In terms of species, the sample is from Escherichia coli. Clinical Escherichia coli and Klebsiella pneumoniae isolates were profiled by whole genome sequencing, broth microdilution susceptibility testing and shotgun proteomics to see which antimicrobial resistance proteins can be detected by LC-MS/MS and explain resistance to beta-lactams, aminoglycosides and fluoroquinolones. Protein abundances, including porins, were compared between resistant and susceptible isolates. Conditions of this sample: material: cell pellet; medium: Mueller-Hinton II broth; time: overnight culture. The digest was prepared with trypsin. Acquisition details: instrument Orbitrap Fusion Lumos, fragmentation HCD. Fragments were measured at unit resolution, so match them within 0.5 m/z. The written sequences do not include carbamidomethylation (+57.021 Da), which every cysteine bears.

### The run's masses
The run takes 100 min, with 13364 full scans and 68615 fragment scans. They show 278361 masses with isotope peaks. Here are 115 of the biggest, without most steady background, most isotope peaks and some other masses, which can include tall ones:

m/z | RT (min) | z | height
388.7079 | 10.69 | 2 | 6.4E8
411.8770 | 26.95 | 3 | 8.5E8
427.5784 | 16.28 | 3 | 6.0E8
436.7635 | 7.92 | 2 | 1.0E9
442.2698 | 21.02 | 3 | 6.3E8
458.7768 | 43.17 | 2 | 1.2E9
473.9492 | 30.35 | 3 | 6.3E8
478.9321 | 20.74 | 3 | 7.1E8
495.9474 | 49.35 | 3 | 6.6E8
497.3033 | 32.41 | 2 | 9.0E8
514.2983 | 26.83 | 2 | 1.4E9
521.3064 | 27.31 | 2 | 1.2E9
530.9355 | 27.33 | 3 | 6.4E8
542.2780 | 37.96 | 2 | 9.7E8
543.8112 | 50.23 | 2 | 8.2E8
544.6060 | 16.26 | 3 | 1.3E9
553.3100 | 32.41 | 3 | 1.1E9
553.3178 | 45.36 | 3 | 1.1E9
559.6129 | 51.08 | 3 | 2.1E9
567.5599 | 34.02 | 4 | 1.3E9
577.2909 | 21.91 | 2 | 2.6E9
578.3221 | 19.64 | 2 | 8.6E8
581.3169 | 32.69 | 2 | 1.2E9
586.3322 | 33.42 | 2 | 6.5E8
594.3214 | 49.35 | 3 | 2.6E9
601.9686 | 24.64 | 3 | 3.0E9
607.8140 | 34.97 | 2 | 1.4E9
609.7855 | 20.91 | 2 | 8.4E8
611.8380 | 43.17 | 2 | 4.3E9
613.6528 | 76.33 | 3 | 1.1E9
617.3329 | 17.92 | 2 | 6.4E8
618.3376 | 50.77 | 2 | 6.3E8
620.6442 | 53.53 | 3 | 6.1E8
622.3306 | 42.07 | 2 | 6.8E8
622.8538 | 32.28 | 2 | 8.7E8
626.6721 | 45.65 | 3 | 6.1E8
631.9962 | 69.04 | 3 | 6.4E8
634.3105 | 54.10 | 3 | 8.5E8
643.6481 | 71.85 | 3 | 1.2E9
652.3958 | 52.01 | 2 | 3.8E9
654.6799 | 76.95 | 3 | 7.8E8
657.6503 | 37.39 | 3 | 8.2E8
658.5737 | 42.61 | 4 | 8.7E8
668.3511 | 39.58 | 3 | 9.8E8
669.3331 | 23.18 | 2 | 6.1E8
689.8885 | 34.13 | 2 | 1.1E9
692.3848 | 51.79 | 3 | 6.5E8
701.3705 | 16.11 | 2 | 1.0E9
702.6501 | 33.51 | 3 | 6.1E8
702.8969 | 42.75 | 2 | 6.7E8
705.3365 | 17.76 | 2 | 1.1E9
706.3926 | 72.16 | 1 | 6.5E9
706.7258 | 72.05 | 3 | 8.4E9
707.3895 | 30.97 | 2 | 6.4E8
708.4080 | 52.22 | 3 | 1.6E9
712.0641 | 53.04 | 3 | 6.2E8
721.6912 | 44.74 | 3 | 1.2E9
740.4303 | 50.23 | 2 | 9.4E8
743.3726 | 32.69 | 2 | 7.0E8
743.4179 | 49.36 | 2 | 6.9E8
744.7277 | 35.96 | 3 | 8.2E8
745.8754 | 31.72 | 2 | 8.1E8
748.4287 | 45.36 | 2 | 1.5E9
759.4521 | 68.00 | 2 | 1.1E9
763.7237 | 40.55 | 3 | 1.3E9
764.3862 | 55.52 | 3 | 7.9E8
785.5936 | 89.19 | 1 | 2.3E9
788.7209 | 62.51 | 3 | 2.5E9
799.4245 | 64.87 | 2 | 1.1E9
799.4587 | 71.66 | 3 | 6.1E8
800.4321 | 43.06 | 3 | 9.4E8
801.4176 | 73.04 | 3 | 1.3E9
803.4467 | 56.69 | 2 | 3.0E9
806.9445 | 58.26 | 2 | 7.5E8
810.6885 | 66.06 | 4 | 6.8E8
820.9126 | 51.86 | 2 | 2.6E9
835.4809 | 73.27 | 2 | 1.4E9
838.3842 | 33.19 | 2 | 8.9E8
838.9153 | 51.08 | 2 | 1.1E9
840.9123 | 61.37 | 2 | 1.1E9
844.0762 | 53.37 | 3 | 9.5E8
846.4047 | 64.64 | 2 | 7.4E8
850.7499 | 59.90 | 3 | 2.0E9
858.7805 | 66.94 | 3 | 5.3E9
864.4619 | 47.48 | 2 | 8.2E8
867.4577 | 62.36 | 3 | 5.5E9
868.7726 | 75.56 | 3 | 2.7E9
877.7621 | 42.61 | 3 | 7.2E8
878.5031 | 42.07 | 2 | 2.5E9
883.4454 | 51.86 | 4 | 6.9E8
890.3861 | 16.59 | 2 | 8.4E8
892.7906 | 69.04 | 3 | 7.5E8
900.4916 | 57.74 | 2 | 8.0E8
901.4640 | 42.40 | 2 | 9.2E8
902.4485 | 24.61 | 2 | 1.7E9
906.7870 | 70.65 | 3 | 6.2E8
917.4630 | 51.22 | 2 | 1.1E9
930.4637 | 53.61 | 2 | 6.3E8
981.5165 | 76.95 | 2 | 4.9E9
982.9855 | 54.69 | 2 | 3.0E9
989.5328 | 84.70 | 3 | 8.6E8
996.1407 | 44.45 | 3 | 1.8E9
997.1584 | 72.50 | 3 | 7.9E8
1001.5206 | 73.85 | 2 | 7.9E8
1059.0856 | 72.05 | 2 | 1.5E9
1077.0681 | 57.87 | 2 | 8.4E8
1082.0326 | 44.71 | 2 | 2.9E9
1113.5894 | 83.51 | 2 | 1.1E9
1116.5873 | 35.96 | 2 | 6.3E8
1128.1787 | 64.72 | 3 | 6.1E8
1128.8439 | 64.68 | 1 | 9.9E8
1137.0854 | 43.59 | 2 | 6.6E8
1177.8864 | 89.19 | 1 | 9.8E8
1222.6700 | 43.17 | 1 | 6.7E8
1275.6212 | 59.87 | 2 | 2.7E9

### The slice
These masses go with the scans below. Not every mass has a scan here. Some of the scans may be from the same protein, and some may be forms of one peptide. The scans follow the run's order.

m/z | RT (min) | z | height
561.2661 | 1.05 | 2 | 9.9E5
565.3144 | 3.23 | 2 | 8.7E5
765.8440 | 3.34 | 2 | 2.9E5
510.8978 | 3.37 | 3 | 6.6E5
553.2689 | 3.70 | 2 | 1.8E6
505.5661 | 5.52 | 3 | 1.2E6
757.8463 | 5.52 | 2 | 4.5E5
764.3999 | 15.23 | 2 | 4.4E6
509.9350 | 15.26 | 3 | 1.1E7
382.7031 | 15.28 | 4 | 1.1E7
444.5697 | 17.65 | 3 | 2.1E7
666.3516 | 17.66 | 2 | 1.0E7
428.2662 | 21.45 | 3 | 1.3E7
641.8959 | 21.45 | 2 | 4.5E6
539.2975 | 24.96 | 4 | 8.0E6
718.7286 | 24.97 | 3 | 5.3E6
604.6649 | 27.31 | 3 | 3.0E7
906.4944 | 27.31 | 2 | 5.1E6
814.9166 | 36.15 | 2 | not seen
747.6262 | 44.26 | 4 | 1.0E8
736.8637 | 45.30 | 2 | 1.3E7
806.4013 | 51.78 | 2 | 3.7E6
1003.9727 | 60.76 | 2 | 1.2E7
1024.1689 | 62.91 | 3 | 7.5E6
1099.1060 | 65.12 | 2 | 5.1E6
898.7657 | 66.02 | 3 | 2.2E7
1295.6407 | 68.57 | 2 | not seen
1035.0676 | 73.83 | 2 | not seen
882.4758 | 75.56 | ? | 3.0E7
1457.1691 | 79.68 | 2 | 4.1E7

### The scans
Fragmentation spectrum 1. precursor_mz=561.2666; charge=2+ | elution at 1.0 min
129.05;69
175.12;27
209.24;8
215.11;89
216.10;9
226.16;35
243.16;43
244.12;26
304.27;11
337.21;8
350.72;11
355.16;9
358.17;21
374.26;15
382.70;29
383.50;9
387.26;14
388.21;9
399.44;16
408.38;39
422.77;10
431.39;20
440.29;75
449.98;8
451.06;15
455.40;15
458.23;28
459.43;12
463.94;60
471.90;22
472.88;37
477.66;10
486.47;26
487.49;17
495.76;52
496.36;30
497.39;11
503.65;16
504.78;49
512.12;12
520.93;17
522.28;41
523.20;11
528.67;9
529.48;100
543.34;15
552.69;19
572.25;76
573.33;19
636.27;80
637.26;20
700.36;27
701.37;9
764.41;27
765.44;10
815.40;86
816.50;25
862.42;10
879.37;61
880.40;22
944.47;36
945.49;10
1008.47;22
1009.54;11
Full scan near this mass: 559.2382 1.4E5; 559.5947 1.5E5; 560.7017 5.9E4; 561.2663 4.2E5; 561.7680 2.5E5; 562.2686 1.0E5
Assignment: IEDKNAM[+15.9949]ER
Match confidence: 99%
Identified fragments:
| m/z | ion |
|---|---|
| 175.12 | y1 |
| 304.27 | y2 |
| 522.28 | y4 |
| 636.27 | y5 |
| 764.41 | y6 |
| 382.70 | y6++ |
| 879.37 | y7 |
| 440.29 | y7++ |
| 1008.47 | y8 |
| 504.78 | y8++ |
| 243.16 | b2 |
| 358.17 | b3 |
| 862.42 | y7-NH3 |
| 215.11 | a2 |
| 523.20 | y4 isotope |
| 637.26 | y5 isotope |
| 765.44 | y6 isotope |
| 880.40 | y7 isotope |
| 1009.54 | y8 isotope |

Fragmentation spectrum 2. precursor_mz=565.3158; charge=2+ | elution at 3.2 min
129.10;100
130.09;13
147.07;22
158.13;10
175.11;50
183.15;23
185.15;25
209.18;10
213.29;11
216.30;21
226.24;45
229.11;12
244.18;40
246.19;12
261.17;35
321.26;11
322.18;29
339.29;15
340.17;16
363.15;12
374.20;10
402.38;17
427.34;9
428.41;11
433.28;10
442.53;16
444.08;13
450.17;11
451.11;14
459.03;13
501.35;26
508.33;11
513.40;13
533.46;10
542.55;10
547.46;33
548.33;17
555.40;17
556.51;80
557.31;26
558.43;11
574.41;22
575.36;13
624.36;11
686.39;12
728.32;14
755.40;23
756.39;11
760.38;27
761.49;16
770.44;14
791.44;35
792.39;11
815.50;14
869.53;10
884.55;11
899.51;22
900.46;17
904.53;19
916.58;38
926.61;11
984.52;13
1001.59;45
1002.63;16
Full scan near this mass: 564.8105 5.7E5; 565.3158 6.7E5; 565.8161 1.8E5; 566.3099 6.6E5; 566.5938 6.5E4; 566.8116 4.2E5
Assignment: KPISENTVNK
Match confidence: 99%
Identified fragments:
| m/z | ion |
|---|---|
| 147.07 | y1 |
| 261.17 | y2 |
| 575.36 | y5 |
| 791.44 | y7 |
| 904.53 | y8 |
| 1001.59 | y9 |
| 501.35 | y9++ |
| 226.24 | b2 |
| 339.29 | b3 |
| 555.40 | b5 |
| 770.44 | b7 |
| 869.53 | b8 |
| 129.10 | y1-H2O |
| 244.18 | y2-NH3 |
| 686.39 | y6-H2O |
| 984.52 | y9-NH3 |
| 209.18 | b2-NH3 |
| 321.26 | b3-H2O |
| 322.18 | b3-NH3 |
| 556.51 | prec-H2O++ |
| 792.39 | y7 isotope |
| 1002.63 | y9 isotope |

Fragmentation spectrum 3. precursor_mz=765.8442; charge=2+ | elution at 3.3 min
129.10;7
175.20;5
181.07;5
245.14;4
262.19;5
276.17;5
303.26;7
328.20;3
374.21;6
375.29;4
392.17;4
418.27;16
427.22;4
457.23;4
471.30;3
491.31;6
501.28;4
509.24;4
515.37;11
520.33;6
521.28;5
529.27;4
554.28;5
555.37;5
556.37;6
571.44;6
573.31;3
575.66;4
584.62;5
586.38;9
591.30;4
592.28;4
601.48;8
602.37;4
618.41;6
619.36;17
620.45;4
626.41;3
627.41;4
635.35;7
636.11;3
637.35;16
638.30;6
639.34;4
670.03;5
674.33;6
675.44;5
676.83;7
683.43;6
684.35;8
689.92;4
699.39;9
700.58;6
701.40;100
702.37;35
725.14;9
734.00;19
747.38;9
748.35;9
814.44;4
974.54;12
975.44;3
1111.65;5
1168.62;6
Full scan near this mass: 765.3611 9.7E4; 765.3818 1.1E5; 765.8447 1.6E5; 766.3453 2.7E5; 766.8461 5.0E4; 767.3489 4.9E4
Assignment: NM[+15.9949]TGHCDIAPDRK
Match confidence: 99%
Identified fragments:
| m/z | ion |
|---|---|
| 303.26 | y2 |
| 418.27 | y3 |
| 515.37 | y4 |
| 586.38 | y5 |
| 699.39 | y6 |
| 814.44 | y7 |
| 974.54 | y8 |
| 1111.65 | y9 |
| 556.37 | y9++ |
| 1168.62 | y10 |
| 635.35 | y11++ |
| 262.19 | b2 |
| 129.10 | y1-H2O |
| 245.14 | b2-NH3 |
| 392.17 | a4 |
| 529.27 | a5 |
| 975.44 | y8 isotope |

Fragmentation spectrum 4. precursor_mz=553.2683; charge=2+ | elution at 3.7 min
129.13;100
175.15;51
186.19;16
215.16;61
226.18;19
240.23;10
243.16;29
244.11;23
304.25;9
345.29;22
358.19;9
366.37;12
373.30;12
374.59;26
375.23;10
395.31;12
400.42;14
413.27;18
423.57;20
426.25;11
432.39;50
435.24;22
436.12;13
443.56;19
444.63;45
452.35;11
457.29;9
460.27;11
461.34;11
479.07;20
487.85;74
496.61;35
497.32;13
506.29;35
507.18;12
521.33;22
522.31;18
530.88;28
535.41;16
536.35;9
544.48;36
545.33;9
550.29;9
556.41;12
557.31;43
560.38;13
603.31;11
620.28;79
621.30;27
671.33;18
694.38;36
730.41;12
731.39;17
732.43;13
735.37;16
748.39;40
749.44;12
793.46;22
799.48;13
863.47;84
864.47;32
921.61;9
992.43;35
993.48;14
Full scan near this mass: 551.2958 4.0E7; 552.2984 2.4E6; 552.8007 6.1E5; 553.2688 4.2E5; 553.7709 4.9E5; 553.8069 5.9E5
Against scan 1, this peptide measures about 16.00 Da lighter. Recurring here: that scan's b2, b3, y1 and y2. Shifted by that mass, divided by the ion's charge: that scan's y4 to 506.29, y5 to 620.28, y6 to 748.39, y7 to 863.47, y7++ to 432.39.
Assignment: IEDKNAMER
Match confidence: 99%
Identified fragments:
| m/z | ion |
|---|---|
| 175.15 | y1 |
| 304.25 | y2 |
| 435.24 | y3 |
| 506.29 | y4 |
| 620.28 | y5 |
| 748.39 | y6 |
| 863.47 | y7 |
| 432.39 | y7++ |
| 992.43 | y8 |
| 496.61 | y8++ |
| 243.16 | b2 |
| 358.19 | b3 |
| 671.33 | b6 |
| 603.31 | y5-NH3 |
| 730.41 | y6-H2O |
| 731.39 | y6-NH3 |
| 215.16 | a2 |
| 544.48 | prec-H2O++ |
| 507.18 | y4 isotope |
| 621.30 | y5 isotope |
| 749.44 | y6 isotope |
| 864.47 | y7 isotope |
| 993.48 | y8 isotope |

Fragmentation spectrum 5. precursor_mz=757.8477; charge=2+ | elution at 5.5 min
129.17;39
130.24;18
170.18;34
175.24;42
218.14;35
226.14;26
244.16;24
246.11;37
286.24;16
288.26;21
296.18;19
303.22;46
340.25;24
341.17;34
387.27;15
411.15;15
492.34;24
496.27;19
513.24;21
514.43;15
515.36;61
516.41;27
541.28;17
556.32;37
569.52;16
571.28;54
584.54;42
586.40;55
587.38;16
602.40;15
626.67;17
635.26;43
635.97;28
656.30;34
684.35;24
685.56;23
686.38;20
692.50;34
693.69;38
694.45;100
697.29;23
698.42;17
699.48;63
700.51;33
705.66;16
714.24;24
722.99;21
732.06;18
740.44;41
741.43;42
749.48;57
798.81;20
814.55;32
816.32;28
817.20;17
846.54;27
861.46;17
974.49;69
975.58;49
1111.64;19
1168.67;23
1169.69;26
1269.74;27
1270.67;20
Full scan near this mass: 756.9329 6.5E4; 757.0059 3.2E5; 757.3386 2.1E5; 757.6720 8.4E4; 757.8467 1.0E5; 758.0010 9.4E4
Against scan 3, the neutral mass is about 15.99 Da lighter. Recurring here: scan 3's y5, y6, y7, y8, y9, y9++, y10 and y11++. Moved by the same mass: scan 3's b2 to 246.11.
Assignment: NMTGHCDIAPDRK
Match confidence: 99%
Identified fragments:
| m/z | ion |
|---|---|
| 303.22 | y2 |
| 515.36 | y4 |
| 586.40 | y5 |
| 699.48 | y6 |
| 814.55 | y7 |
| 974.49 | y8 |
| 1111.64 | y9 |
| 556.32 | y9++ |
| 1168.67 | y10 |
| 1269.74 | y11 |
| 635.26 | y11++ |
| 246.11 | b2 |
| 541.28 | b5 |
| 816.32 | b7 |
| 129.17 | y1-H2O |
| 286.24 | y2-NH3 |
| 387.27 | b4-NH3 |
| 684.35 | b6-NH3 |
| 218.14 | a2 |
| 513.24 | a5 |
| 516.41 | y4 isotope |
| 587.38 | y5 isotope |
| 700.51 | y6 isotope |
| 817.20 | b7 isotope |
| 975.58 | y8 isotope |
| 1270.67 | y11 isotope |

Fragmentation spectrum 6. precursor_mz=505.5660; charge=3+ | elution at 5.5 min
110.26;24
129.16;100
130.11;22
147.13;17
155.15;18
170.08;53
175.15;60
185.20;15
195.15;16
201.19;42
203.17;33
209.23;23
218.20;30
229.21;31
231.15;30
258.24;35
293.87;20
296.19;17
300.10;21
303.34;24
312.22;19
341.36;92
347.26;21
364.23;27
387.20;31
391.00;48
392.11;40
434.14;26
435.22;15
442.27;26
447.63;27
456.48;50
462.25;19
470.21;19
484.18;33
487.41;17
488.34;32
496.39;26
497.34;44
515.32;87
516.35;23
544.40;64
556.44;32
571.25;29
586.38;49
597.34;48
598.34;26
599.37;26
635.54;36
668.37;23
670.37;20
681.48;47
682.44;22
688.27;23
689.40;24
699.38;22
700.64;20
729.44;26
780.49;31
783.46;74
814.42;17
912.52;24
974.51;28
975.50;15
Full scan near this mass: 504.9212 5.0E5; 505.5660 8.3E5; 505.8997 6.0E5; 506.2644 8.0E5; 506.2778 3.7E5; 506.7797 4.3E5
The same neutral mass as scan 5, at another charge and at about the same time. The peaks in common include that scan's y2, y4, y5, y6, y7, y8, y9++ and y11++.
Assignment: NMTGHCDIAPDRK
Match confidence: 99%
Identified fragments:
| m/z | ion |
|---|---|
| 147.13 | y1 |
| 303.34 | y2 |
| 515.32 | y4 |
| 258.24 | y4++ |
| 586.38 | y5 |
| 293.87 | y5++ |
| 699.38 | y6 |
| 814.42 | y7 |
| 974.51 | y8 |
| 556.44 | y9++ |
| 635.54 | y11++ |
| 347.26 | b3 |
| 129.16 | y1-H2O |
| 218.20 | a2 |
| 110.26 | imm. H |
| 516.35 | y4 isotope |
| 975.50 | y8 isotope |

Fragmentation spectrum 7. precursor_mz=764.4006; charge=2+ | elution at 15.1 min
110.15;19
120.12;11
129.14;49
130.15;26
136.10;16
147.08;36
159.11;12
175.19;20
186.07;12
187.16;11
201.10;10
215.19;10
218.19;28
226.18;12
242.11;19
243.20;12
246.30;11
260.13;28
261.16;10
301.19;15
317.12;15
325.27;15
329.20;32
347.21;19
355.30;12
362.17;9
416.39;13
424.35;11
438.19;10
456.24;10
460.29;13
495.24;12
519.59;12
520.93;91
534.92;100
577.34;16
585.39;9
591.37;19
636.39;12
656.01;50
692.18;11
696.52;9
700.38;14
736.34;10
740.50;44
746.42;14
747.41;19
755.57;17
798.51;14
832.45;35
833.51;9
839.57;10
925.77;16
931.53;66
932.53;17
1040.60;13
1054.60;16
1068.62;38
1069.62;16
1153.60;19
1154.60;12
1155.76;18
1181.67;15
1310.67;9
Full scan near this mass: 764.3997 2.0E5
Assignment: IFNDRGEVHIEAK
Match confidence: 99%
Identified fragments:
| m/z | ion |
|---|---|
| 147.08 | y1 |
| 218.19 | y2 |
| 460.29 | y4 |
| 696.52 | y6 |
| 1153.60 | y10 |
| 577.34 | y10++ |
| 261.16 | b2 |
| 832.45 | b7 |
| 931.53 | b8 |
| 1068.62 | b9 |
| 534.92 | b9++ |
| 1181.67 | b10 |
| 591.37 | b10++ |
| 1310.67 | b11 |
| 656.01 | b11++ |
| 129.14 | y1-H2O |
| 329.20 | y3-H2O |
| 1040.60 | a9 |
| 347.21 | y3 or a3 |
| 755.57 | prec-H2O++ |
| 110.15 | imm. H |
| 120.12 | imm. F |
| 833.51 | b7 isotope |
| 932.53 | b8 isotope |
| 1069.62 | b9 isotope |
| 1154.60 | y10 isotope |

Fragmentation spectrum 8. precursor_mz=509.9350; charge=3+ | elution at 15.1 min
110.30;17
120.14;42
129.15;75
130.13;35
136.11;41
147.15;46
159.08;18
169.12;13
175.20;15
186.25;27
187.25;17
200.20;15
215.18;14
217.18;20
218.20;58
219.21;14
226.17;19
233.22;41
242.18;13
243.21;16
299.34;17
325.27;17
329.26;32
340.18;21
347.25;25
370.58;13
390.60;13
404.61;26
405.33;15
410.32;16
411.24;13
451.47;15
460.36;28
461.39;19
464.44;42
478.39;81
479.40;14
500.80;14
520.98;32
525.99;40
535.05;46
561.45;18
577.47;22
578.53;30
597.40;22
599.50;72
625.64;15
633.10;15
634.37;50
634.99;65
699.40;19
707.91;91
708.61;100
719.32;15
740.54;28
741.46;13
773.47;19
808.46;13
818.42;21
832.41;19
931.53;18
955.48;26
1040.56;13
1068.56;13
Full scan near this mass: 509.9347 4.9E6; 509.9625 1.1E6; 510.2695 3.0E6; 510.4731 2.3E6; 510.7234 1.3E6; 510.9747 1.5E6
Same neutral mass as scan 7, at another charge and at about the same time. The peaks in common include scan 7's b7, b8, b9, b9++, y1, y2, y4 and y10++.
Assignment: IFNDRGEVHIEAK
Match confidence: 99%
Identified fragments:
| m/z | ion |
|---|---|
| 147.15 | y1 |
| 218.20 | y2 |
| 460.36 | y4 |
| 597.40 | y5 |
| 299.34 | y5++ |
| 577.47 | y10++ |
| 634.37 | y11++ |
| 707.91 | y12++ |
| 832.41 | b7 |
| 931.53 | b8 |
| 1068.56 | b9 |
| 535.05 | b9++ |
| 129.15 | y1-H2O |
| 200.20 | y2-H2O |
| 243.21 | b2-H2O |
| 525.99 | b9-H2O++ |
| 233.22 | a2 |
| 110.30 | imm. H |
| 120.14 | imm. F |

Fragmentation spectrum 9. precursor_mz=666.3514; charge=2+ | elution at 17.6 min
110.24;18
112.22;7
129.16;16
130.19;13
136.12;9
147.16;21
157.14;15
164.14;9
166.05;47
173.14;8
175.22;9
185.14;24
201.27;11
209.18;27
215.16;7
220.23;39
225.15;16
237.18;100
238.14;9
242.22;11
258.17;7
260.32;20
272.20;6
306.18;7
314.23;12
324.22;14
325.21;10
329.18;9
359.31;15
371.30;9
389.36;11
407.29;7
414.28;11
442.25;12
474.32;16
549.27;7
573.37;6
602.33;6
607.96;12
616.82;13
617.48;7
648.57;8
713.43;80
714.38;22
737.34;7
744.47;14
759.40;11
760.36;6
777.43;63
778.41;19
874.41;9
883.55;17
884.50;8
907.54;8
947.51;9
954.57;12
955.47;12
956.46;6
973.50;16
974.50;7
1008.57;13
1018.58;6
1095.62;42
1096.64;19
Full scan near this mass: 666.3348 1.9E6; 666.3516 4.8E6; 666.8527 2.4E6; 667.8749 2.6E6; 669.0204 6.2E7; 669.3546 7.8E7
Assignment: VHSTYGNVDVLK
Match confidence: 99%
Identified fragments:
| m/z | ion |
|---|---|
| 147.16 | y1 |
| 260.32 | y2 |
| 359.31 | y3 |
| 474.32 | y4 |
| 573.37 | y5 |
| 744.47 | y7 |
| 907.54 | y8 |
| 1008.57 | y9 |
| 1095.62 | y10 |
| 616.82 | y11++ |
| 237.18 | b2 |
| 324.22 | b3 |
| 759.40 | b7 |
| 973.50 | b9 |
| 129.16 | y1-H2O |
| 242.22 | y2-H2O |
| 306.18 | b3-H2O |
| 407.29 | b4-H2O |
| 955.47 | b9-H2O |
| 209.18 | a2 |
| 110.24 | imm. H |
| 136.12 | imm. Y |
| 760.36 | b7 isotope |
| 974.50 | b9 isotope |
| 1096.64 | y10 isotope |

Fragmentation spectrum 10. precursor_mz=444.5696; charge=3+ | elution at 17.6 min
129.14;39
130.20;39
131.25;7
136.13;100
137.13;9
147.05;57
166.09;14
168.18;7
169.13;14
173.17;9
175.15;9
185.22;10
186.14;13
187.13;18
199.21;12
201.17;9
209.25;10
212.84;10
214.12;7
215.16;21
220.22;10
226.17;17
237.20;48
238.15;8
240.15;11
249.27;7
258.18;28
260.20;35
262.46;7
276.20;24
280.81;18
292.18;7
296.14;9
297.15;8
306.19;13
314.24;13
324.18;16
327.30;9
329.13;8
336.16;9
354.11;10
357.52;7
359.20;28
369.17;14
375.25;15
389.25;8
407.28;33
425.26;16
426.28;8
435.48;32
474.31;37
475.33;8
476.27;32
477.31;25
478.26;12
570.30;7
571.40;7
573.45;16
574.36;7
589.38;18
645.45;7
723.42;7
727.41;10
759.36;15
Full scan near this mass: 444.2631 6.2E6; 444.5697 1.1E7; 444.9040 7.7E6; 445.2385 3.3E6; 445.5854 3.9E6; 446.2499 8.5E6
The same neutral mass as scan 9, in a different charge state and at about the same time. Shared peaks include that scan's b2, b3, b7, y1, y2, y3, y4 and y5.
Assignment: VHSTYGNVDVLK
Match confidence: 99%
Identified fragments:
| m/z | ion |
|---|---|
| 147.05 | y1 |
| 260.20 | y2 |
| 359.20 | y3 |
| 474.31 | y4 |
| 573.45 | y5 |
| 237.20 | b2 |
| 324.18 | b3 |
| 425.26 | b4 |
| 645.45 | b6 |
| 759.36 | b7 |
| 129.14 | y1-H2O |
| 306.19 | b3-H2O |
| 407.28 | b4-H2O |
| 570.30 | b5-H2O |
| 209.25 | a2 |
| 296.14 | a3 |
| 136.13 | imm. Y |
| 475.33 | y4 isotope |
| 574.36 | y5 isotope |

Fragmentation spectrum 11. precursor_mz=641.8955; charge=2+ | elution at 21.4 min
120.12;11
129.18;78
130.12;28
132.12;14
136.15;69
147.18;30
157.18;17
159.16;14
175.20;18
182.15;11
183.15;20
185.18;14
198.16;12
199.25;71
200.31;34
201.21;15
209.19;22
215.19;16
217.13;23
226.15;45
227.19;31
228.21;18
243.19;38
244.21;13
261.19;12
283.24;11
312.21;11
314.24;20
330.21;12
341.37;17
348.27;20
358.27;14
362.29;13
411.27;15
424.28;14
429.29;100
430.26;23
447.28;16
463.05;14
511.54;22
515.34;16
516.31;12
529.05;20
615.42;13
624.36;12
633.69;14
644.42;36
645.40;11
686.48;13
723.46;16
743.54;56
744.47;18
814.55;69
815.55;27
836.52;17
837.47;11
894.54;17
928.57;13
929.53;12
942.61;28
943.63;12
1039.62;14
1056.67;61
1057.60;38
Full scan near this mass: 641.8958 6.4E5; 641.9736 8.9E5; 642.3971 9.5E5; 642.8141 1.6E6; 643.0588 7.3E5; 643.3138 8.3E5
Assignment: LINQAVEIVRK
Match confidence: 99%
Identified fragments:
| m/z | ion |
|---|---|
| 147.18 | y1 |
| 515.34 | y4 |
| 644.42 | y5 |
| 743.54 | y6 |
| 814.55 | y7 |
| 942.61 | y8 |
| 1056.67 | y9 |
| 529.05 | y9++ |
| 341.37 | b3 |
| 129.18 | y1-H2O |
| 1039.62 | y9-NH3 |
| 209.19 | b2-H2O |
| 199.25 | a2 |
| 645.40 | y5 isotope |
| 744.47 | y6 isotope |
| 815.55 | y7 isotope |
| 943.63 | y8 isotope |
| 1057.60 | y9 isotope |

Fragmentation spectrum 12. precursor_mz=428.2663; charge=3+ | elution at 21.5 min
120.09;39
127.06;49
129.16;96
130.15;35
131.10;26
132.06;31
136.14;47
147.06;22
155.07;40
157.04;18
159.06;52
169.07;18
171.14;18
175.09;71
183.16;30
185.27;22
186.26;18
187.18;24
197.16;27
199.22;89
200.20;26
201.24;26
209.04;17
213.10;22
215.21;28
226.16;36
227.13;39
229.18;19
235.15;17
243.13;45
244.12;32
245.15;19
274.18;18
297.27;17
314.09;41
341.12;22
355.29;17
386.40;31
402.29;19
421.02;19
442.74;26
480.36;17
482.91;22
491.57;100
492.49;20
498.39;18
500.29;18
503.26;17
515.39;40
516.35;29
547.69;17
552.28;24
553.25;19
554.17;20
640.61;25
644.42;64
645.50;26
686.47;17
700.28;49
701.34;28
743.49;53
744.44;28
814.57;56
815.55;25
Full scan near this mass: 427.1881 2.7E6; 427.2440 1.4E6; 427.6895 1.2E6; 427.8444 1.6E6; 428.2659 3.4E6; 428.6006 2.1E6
Same neutral mass as scan 11, in a different charge state and at about the same time. The peaks in common include scan 11's y1, y4, y5, y6 and y7.
Assignment: LINQAVEIVRK
Match confidence: 99%
Identified fragments:
| m/z | ion |
|---|---|
| 147.06 | y1 |
| 402.29 | y3 |
| 515.39 | y4 |
| 644.42 | y5 |
| 743.49 | y6 |
| 814.57 | y7 |
| 227.13 | b2 |
| 129.16 | y1-H2O |
| 498.39 | y4-NH3 |
| 199.22 | a2 |
| 645.50 | y5 isotope |
| 744.44 | y6 isotope |
| 815.55 | y7 isotope |

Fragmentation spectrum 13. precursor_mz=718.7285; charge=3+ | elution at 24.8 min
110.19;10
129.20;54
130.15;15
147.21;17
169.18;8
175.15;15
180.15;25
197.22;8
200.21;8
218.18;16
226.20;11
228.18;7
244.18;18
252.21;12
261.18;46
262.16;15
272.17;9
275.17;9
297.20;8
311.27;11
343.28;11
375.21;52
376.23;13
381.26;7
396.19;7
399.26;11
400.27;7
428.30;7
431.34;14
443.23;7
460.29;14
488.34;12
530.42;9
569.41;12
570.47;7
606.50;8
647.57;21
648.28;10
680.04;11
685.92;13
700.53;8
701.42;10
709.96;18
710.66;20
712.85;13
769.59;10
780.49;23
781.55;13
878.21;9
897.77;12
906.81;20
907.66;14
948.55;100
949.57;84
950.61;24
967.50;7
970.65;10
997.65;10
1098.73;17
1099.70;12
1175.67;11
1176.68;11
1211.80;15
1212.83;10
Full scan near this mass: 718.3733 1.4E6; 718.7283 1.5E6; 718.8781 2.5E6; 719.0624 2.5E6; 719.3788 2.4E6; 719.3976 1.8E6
Assignment: VDKGGCINVLTTQRPSPLAK
Match confidence: 99%
Identified fragments:
| m/z | ion |
|---|---|
| 147.21 | y1 |
| 218.18 | y2 |
| 428.30 | y4 |
| 997.65 | y9 |
| 1098.73 | y10 |
| 1211.80 | y11 |
| 606.50 | y11++ |
| 769.59 | y14++ |
| 878.21 | y16++ |
| 906.81 | y17++ |
| 970.65 | y18++ |
| 343.28 | b3 |
| 129.20 | y1-H2O |
| 200.21 | y2-H2O |
| 197.22 | b2-H2O |
| 1099.70 | y10 isotope |
| 1212.83 | y11 isotope |

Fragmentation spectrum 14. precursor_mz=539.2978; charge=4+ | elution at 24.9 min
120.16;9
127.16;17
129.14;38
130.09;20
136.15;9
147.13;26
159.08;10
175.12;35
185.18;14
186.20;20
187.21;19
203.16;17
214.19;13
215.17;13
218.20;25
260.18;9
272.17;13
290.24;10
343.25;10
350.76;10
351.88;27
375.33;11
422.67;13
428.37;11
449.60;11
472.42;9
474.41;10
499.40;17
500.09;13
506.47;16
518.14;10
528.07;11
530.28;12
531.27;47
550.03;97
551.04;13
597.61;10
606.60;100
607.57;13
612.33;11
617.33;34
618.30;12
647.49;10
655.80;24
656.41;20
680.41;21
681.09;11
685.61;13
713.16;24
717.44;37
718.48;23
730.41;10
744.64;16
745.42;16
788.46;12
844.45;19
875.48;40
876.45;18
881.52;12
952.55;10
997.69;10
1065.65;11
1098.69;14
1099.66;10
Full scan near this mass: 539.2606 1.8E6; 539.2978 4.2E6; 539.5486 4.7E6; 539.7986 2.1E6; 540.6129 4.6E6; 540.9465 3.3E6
Same neutral mass as scan 13, in a different charge state and at about the same time. Shared peaks include scan 13's b3, y1, y2, y4, y9, y10 and y11++.
Assignment: VDKGGCINVLTTQRPSPLAK
Match confidence: 99%
Identified fragments:
| m/z | ion |
|---|---|
| 147.13 | y1 |
| 218.20 | y2 |
| 428.37 | y4 |
| 612.33 | y6 |
| 997.69 | y9 |
| 499.40 | y9++ |
| 1098.69 | y10 |
| 550.03 | y10++ |
| 606.60 | y11++ |
| 655.80 | y12++ |
| 713.16 | y13++ |
| 215.17 | b2 |
| 343.25 | b3 |
| 617.33 | b6 |
| 730.41 | b7 |
| 844.45 | b8 |
| 472.42 | b9++ |
| 129.14 | y1-H2O |
| 618.30 | b6 isotope |
| 1099.66 | y10 isotope |

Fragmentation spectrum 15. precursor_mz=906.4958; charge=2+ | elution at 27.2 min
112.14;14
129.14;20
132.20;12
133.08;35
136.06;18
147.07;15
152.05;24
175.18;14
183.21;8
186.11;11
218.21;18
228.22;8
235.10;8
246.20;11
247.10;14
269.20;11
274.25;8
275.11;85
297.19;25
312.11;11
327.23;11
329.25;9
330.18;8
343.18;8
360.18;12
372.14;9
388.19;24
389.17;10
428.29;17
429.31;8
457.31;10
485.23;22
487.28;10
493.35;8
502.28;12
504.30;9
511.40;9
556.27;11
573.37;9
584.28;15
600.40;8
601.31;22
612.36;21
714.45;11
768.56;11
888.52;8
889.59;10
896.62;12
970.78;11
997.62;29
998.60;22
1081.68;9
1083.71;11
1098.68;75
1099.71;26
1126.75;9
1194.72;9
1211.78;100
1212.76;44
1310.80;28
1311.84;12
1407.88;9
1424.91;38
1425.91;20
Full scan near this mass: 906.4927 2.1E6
Relative to scan 14, this peptide measures about 342.19 Da lighter. Shared peaks include scan 14's y1, y2, y4, y6, y9 and y10. Moved by the same mass: that scan's b6 to 275.11 (b3 here), b7 to 388.19 (b4 here), b8 to 502.28 (b5 here).
Assignment: GGCINVLTTQRPSPLAK
Match confidence: 99%
Identified fragments:
| m/z | ion |
|---|---|
| 147.07 | y1 |
| 218.21 | y2 |
| 428.29 | y4 |
| 612.36 | y6 |
| 768.56 | y7 |
| 896.62 | y8 |
| 997.62 | y9 |
| 1098.68 | y10 |
| 1211.78 | y11 |
| 1310.80 | y12 |
| 1424.91 | y13 |
| 275.11 | b3 |
| 388.19 | b4 |
| 502.28 | b5 |
| 601.31 | b6 |
| 714.45 | b7 |
| 129.14 | y1-H2O |
| 1194.72 | y11-NH3 |
| 485.23 | b5-NH3 |
| 584.28 | b6-NH3 |
| 247.10 | a3 |
| 360.18 | a4 |
| 573.37 | a6 |
| 888.52 | a9 |
| 998.60 | y9 isotope |
| 1099.71 | y10 isotope |
| 1212.76 | y11 isotope |
| 1311.84 | y12 isotope |
| 1425.91 | y13 isotope |

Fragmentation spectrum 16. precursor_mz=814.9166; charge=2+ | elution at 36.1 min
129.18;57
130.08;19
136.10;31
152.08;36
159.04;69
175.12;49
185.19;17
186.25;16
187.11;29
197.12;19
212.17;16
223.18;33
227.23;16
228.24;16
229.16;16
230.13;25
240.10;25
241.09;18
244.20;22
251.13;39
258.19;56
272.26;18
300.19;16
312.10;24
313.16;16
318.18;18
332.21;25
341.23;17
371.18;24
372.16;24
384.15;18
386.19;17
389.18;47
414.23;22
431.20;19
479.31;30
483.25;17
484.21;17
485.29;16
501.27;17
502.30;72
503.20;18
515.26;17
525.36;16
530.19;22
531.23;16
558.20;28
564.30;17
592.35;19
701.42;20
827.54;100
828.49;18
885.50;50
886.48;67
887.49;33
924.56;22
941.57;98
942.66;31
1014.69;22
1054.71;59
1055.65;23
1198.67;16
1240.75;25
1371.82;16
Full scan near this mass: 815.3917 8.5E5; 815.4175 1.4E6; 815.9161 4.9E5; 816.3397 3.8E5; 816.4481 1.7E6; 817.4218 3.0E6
Assignment: QEMWINPLDAQKR
Match confidence: 99%
Identified fragments:
| m/z | ion |
|---|---|
| 175.12 | y1 |
| 431.20 | y3 |
| 502.30 | y4 |
| 827.54 | y7 |
| 941.57 | y8 |
| 1054.71 | y9 |
| 1240.75 | y10 |
| 1371.82 | y11 |
| 258.19 | b2 |
| 389.18 | b3 |
| 1198.67 | b10 |
| 924.56 | y8-NH3 |
| 240.10 | b2-H2O |
| 371.18 | b3-H2O |
| 372.16 | b3-NH3 |
| 558.20 | b4-NH3 |
| 230.13 | a2 |
| 414.23 | y7++ or y3-NH3 |
| 159.04 | imm. W |
| 503.20 | y4 isotope |
| 828.49 | y7 isotope |
| 942.66 | y8 isotope |
| 1055.65 | y9 isotope |

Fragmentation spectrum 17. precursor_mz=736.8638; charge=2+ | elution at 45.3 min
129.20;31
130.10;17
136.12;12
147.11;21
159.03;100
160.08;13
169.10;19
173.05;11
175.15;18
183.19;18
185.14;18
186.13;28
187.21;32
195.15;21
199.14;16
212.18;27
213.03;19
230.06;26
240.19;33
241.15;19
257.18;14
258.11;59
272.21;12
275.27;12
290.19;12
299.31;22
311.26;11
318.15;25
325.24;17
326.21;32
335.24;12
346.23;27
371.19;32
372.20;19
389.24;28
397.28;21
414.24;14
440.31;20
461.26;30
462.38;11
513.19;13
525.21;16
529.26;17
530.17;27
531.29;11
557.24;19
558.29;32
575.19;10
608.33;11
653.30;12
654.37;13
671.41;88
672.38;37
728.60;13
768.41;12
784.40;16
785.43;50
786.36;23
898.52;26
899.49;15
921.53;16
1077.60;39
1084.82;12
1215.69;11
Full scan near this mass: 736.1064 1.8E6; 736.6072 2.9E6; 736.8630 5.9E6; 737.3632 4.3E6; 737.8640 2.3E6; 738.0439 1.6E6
Against scan 16, this peptide measures about 156.11 Da lighter. Recurring here: scan 16's b2 and b3. Shifted by that mass: that scan's y3 to 275.27 (y2 here), y4 to 346.23 (y3 here), y7 to 671.41 (y6 here), y8 to 785.43 (y7 here), y9 to 898.52 (y8 here).
Assignment: QEMWINPLDAQK
Match confidence: 99%
Identified fragments:
| m/z | ion |
|---|---|
| 147.11 | y1 |
| 275.27 | y2 |
| 346.23 | y3 |
| 461.26 | y4 |
| 671.41 | y6 |
| 785.43 | y7 |
| 898.52 | y8 |
| 1215.69 | y10 |
| 608.33 | y10++ |
| 258.11 | b2 |
| 389.24 | b3 |
| 575.19 | b4 |
| 129.20 | y1-H2O |
| 257.18 | y2-H2O |
| 654.37 | y6-NH3 |
| 768.41 | y7-NH3 |
| 240.19 | b2-H2O |
| 371.19 | b3-H2O |
| 557.24 | b4-H2O |
| 558.29 | b4-NH3 |
| 784.40 | b6-H2O |
| 230.06 | a2 |
| 159.03 | imm. W |
| 462.38 | y4 isotope |
| 672.38 | y6 isotope |
| 786.36 | y7 isotope |

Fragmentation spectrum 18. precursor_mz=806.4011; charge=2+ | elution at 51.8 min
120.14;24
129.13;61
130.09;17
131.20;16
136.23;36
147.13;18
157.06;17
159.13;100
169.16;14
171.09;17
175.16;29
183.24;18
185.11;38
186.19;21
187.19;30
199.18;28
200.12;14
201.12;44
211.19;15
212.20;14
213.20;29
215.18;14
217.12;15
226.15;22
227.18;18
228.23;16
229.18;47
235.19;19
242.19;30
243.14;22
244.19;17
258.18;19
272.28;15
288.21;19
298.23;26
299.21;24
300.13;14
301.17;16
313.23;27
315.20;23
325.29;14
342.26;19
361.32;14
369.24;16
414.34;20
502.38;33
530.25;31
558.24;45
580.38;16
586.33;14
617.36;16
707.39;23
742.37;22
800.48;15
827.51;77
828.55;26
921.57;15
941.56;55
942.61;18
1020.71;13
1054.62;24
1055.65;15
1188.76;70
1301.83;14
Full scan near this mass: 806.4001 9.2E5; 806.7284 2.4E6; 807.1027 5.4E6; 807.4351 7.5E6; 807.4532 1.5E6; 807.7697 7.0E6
Against scan 16, the neutral mass is about 17.03 Da lighter. Recurring here: that scan's y1, y4, y7, y8 and y9.
Assignment: [-17.0265]-QEMWINPLDAQKR
Match confidence: 98%
Identified fragments:
| m/z | ion |
|---|---|
| 175.16 | y1 |
| 502.38 | y4 |
| 617.36 | y5 |
| 827.51 | y7 |
| 941.56 | y8 |
| 1054.62 | y9 |
| 558.24 | b4 |
| 157.06 | y1-H2O |
| 213.20 | a2 |
| 530.25 | a4 |
| 414.34 | y7++ or y3-NH3 |
| 159.13 | imm. W |
| 828.55 | y7 isotope |
| 942.61 | y8 isotope |
| 1055.65 | y9 isotope |

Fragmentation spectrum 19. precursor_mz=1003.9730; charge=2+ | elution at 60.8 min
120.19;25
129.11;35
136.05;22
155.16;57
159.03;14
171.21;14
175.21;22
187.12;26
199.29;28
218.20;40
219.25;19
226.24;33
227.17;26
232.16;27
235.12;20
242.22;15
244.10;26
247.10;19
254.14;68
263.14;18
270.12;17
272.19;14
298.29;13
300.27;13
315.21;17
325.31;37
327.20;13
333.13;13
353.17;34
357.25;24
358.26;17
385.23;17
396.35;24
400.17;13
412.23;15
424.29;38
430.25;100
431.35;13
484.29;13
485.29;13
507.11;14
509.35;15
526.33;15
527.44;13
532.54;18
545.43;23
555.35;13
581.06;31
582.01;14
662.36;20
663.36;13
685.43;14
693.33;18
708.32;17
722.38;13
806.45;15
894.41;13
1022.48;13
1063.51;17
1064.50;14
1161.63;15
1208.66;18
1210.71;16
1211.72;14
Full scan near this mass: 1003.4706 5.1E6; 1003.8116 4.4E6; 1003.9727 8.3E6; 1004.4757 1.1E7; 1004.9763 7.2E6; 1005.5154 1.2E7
Assignment: MMPGVVALGEGAWYDPDAK
Match confidence: 99%
Identified fragments:
| m/z | ion |
|---|---|
| 218.20 | y2 |
| 333.13 | y3 |
| 430.25 | y4 |
| 545.43 | y5 |
| 708.32 | y6 |
| 894.41 | y7 |
| 1022.48 | y9 |
| 1208.66 | y11 |
| 263.14 | b2 |
| 129.11 | y1-H2O |
| 315.21 | y3-H2O |
| 412.23 | y4-H2O |
| 235.12 | a2 |
| 136.05 | imm. Y |
| 159.03 | imm. W |
| 431.35 | y4 isotope |

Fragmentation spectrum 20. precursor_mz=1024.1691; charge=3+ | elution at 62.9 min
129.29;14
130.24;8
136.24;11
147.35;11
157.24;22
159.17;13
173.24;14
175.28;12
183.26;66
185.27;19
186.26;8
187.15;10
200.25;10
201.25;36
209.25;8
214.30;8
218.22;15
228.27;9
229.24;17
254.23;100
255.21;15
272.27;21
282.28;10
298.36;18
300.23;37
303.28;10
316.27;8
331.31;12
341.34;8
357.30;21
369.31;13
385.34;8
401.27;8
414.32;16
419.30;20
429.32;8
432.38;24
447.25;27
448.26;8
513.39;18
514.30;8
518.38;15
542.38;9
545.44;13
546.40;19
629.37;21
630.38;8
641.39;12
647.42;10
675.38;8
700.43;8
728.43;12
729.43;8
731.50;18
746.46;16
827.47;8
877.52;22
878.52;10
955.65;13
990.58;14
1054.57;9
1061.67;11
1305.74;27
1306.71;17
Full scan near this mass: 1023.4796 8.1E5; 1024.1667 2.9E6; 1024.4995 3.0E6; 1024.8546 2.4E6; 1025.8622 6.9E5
Assignment: VTAIPSDFVTVASTESCPFAIMANEEKR
Match confidence: 90%
Identified fragments:
| m/z | ion |
|---|---|
| 175.28 | y1 |
| 303.28 | y2 |
| 432.38 | y3 |
| 675.38 | y5 |
| 746.46 | y6 |
| 877.52 | y7 |
| 990.58 | y8 |
| 1061.67 | y9 |
| 1305.74 | y11 |
| 201.25 | b2 |
| 272.27 | b3 |
| 385.34 | b4 |
| 157.24 | y1-H2O |
| 414.32 | y3-H2O |
| 728.43 | y6-H2O |
| 183.26 | b2-H2O |
| 254.23 | b3-H2O |
| 173.24 | a2 |
| 357.30 | a4 |
| 878.52 | y7 isotope |
| 1306.71 | y11 isotope |

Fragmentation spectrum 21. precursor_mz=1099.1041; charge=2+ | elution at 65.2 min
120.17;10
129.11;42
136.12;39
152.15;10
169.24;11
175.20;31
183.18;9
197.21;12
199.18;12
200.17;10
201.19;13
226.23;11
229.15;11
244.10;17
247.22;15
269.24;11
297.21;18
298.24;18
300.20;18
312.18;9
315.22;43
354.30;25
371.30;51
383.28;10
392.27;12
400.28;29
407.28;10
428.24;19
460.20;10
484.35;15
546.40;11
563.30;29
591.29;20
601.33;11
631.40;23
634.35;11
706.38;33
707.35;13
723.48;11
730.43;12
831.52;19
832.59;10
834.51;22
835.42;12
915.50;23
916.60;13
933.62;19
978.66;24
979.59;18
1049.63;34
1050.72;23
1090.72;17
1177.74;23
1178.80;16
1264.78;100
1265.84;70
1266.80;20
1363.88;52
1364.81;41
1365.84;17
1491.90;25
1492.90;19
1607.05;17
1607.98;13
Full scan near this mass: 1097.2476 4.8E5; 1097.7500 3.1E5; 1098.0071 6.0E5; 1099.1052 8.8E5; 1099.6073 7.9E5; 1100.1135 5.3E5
Assignment: KADLYDKVSQAFTVFLPVR
Match confidence: 99%
Identified fragments:
| m/z | ion |
|---|---|
| 175.20 | y1 |
| 371.30 | y3 |
| 484.35 | y4 |
| 631.40 | y5 |
| 730.43 | y6 |
| 831.52 | y7 |
| 978.66 | y8 |
| 1049.63 | y9 |
| 1177.74 | y10 |
| 1264.78 | y11 |
| 1363.88 | y12 |
| 1491.90 | y13 |
| 1607.05 | y14 |
| 200.17 | b2 |
| 315.22 | b3 |
| 428.24 | b4 |
| 591.29 | b5 |
| 706.38 | b6 |
| 834.51 | b7 |
| 933.62 | b8 |
| 354.30 | y3-NH3 |
| 183.18 | b2-NH3 |
| 297.21 | b3-H2O |
| 915.50 | b8-H2O |
| 400.28 | a4 |
| 563.30 | a5 |
| 120.17 | imm. F |
| 136.12 | imm. Y |
| 707.35 | b6 isotope |
| 832.59 | y7 isotope |
| 835.42 | b7 isotope |
| 979.59 | y8 isotope |
| 1050.72 | y9 isotope |
| 1178.80 | y10 isotope |
| 1265.84 | y11 isotope |
| 1364.81 | y12 isotope |
| 1492.90 | y13 isotope |
| 1607.98 | y14 isotope |

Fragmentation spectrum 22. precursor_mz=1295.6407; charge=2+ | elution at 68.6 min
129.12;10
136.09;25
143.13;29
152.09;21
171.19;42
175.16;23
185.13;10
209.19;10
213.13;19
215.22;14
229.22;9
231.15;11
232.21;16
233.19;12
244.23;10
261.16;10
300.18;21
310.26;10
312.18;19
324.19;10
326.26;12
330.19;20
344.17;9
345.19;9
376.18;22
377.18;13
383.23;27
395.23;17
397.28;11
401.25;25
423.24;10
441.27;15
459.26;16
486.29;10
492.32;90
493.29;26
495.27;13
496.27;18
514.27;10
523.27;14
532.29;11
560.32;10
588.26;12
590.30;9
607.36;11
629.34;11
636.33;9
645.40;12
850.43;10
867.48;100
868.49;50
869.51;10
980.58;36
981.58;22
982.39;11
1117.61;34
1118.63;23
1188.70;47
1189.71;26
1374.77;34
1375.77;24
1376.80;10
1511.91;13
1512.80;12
Assignment: AVETIDFMTAHWAHLPYDFLGR
Match confidence: 90%
Identified fragments:
| m/z | ion |
|---|---|
| 175.16 | y1 |
| 232.21 | y2 |
| 345.19 | y3 |
| 492.32 | y4 |
| 607.36 | y5 |
| 867.48 | y7 |
| 980.58 | y8 |
| 1117.61 | y9 |
| 1188.70 | y10 |
| 1374.77 | y11 |
| 1511.91 | y12 |
| 171.19 | b2 |
| 300.18 | b3 |
| 401.25 | b4 |
| 514.27 | b5 |
| 629.34 | b6 |
| 215.22 | y2-NH3 |
| 590.30 | y5-NH3 |
| 850.43 | y7-NH3 |
| 383.23 | b4-H2O |
| 496.27 | b5-H2O |
| 143.13 | a2 |
| 486.29 | a5 |
| 136.09 | imm. Y |
| 493.29 | y4 isotope |
| 868.49 | y7 isotope |
| 981.58 | y8 isotope |
| 1118.63 | y9 isotope |
| 1189.71 | y10 isotope |
| 1375.77 | y11 isotope |
| 1512.80 | y12 isotope |

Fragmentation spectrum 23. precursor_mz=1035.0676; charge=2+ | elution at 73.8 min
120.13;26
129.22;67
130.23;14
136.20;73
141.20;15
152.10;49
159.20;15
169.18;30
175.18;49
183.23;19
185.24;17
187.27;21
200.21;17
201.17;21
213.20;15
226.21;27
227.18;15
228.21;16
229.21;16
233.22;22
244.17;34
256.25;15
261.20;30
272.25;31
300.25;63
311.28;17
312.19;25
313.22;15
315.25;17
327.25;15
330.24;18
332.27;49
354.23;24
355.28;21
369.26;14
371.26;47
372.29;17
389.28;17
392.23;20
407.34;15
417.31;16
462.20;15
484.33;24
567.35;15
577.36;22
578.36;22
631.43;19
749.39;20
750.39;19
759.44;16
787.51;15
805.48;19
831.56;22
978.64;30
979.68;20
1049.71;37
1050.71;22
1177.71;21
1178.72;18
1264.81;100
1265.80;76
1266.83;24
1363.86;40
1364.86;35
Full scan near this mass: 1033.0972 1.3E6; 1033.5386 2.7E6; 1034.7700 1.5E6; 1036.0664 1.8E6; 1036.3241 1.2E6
Compared with scan 21, this peptide measures about 128.07 Da lighter. Shared peaks include scan 21's y4, y5, y7, y8, y9, y10, y11 and y12. Moved by the same mass: that scan's b3 to 187.27 (b2 here), b4 to 300.25 (b3 here), b6 to 578.36 (b5 here), b8 to 805.48 (b7 here).
Assignment: ADLYDKVSQAFTVFLPVR
Match confidence: 90%
Identified fragments:
| m/z | ion |
|---|---|
| 175.18 | y1 |
| 371.26 | y3 |
| 484.33 | y4 |
| 631.43 | y5 |
| 831.56 | y7 |
| 978.64 | y8 |
| 1049.71 | y9 |
| 1177.71 | y10 |
| 1264.81 | y11 |
| 1363.86 | y12 |
| 187.27 | b2 |
| 300.25 | b3 |
| 578.36 | b5 |
| 805.48 | b7 |
| 256.25 | y2-H2O |
| 169.18 | b2-H2O |
| 787.51 | b7-H2O |
| 159.20 | a2 |
| 272.25 | a3 |
| 120.13 | imm. F |
| 136.20 | imm. Y |
| 372.29 | y3 isotope |
| 979.68 | y8 isotope |
| 1050.71 | y9 isotope |
| 1178.72 | y10 isotope |
| 1265.80 | y11 isotope |
| 1364.86 | y12 isotope |

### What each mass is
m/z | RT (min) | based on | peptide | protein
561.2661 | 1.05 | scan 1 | IEDKNAM[+15.9949]ER | yciO
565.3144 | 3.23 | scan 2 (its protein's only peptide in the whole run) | KPISENTVNK | Integrase (Q8XCS1) (rests on one peptide)
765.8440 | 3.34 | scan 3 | NM[+15.9949]TGHCDIAPDRK | ampD
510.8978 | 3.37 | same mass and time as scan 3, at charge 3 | NM[+15.9949]TGHCDIAPDRK | ampD
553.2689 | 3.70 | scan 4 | IEDKNAMER | yciO
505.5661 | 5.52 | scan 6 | NMTGHCDIAPDRK | ampD
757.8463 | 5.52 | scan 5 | NMTGHCDIAPDRK | ampD
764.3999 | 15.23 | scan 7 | IFNDRGEVHIEAK | dmsA
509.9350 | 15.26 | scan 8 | IFNDRGEVHIEAK | dmsA
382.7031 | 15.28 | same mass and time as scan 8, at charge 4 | IFNDRGEVHIEAK | dmsA
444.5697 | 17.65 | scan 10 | VHSTYGNVDVLK | dmsA
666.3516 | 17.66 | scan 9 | VHSTYGNVDVLK | dmsA
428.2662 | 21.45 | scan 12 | LINQAVEIVRK | yciO
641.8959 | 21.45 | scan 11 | LINQAVEIVRK | yciO
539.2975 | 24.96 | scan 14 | VDKGGCINVLTTQRPSPLAK | dmsA
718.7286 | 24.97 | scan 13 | VDKGGCINVLTTQRPSPLAK | dmsA
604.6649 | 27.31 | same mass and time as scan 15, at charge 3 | GGCINVLTTQRPSPLAK | dmsA
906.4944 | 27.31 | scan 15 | GGCINVLTTQRPSPLAK | dmsA
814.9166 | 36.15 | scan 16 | QEMWINPLDAQKR | dmsA
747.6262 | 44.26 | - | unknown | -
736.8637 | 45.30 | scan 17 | QEMWINPLDAQK | dmsA
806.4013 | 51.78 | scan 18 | [-17.0265]-QEMWINPLDAQKR | dmsA
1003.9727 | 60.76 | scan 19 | MMPGVVALGEGAWYDPDAK | dmsA
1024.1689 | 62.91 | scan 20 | VTAIPSDFVTVASTESCPFAIMANEEKR | guaA
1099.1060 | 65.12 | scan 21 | KADLYDKVSQAFTVFLPVR | guaA
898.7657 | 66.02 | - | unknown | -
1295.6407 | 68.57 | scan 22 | AVETIDFMTAHWAHLPYDFLGR | guaA
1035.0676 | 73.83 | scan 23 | ADLYDKVSQAFTVFLPVR | guaA
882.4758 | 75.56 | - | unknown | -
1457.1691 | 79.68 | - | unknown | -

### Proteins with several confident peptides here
- Scans 1, 4, 11 and 12: 2 peptides of Uncharacterized protein YciO (yciO, P0AFR4). These scans cover residues 16-26 and 44-52 of its 206 residues.
- Scans 7, 8, 9, 10, 13, 14, 15, 16, 17, 18 and 19: 7 peptides of Dimethyl sulfoxide reductase DmsA (dmsA, P18775). These scans cover residues 706-717, 722-734, 744-756, 761-779 and 781-800 of its 814 residues.
- Scans 20, 21, 22 and 23: 4 peptides of GMP synthase [glutamine-hydrolyzing] (guaA, P64295). These scans cover residues 147-174, 437-455 and 474-495 of its 525 residues.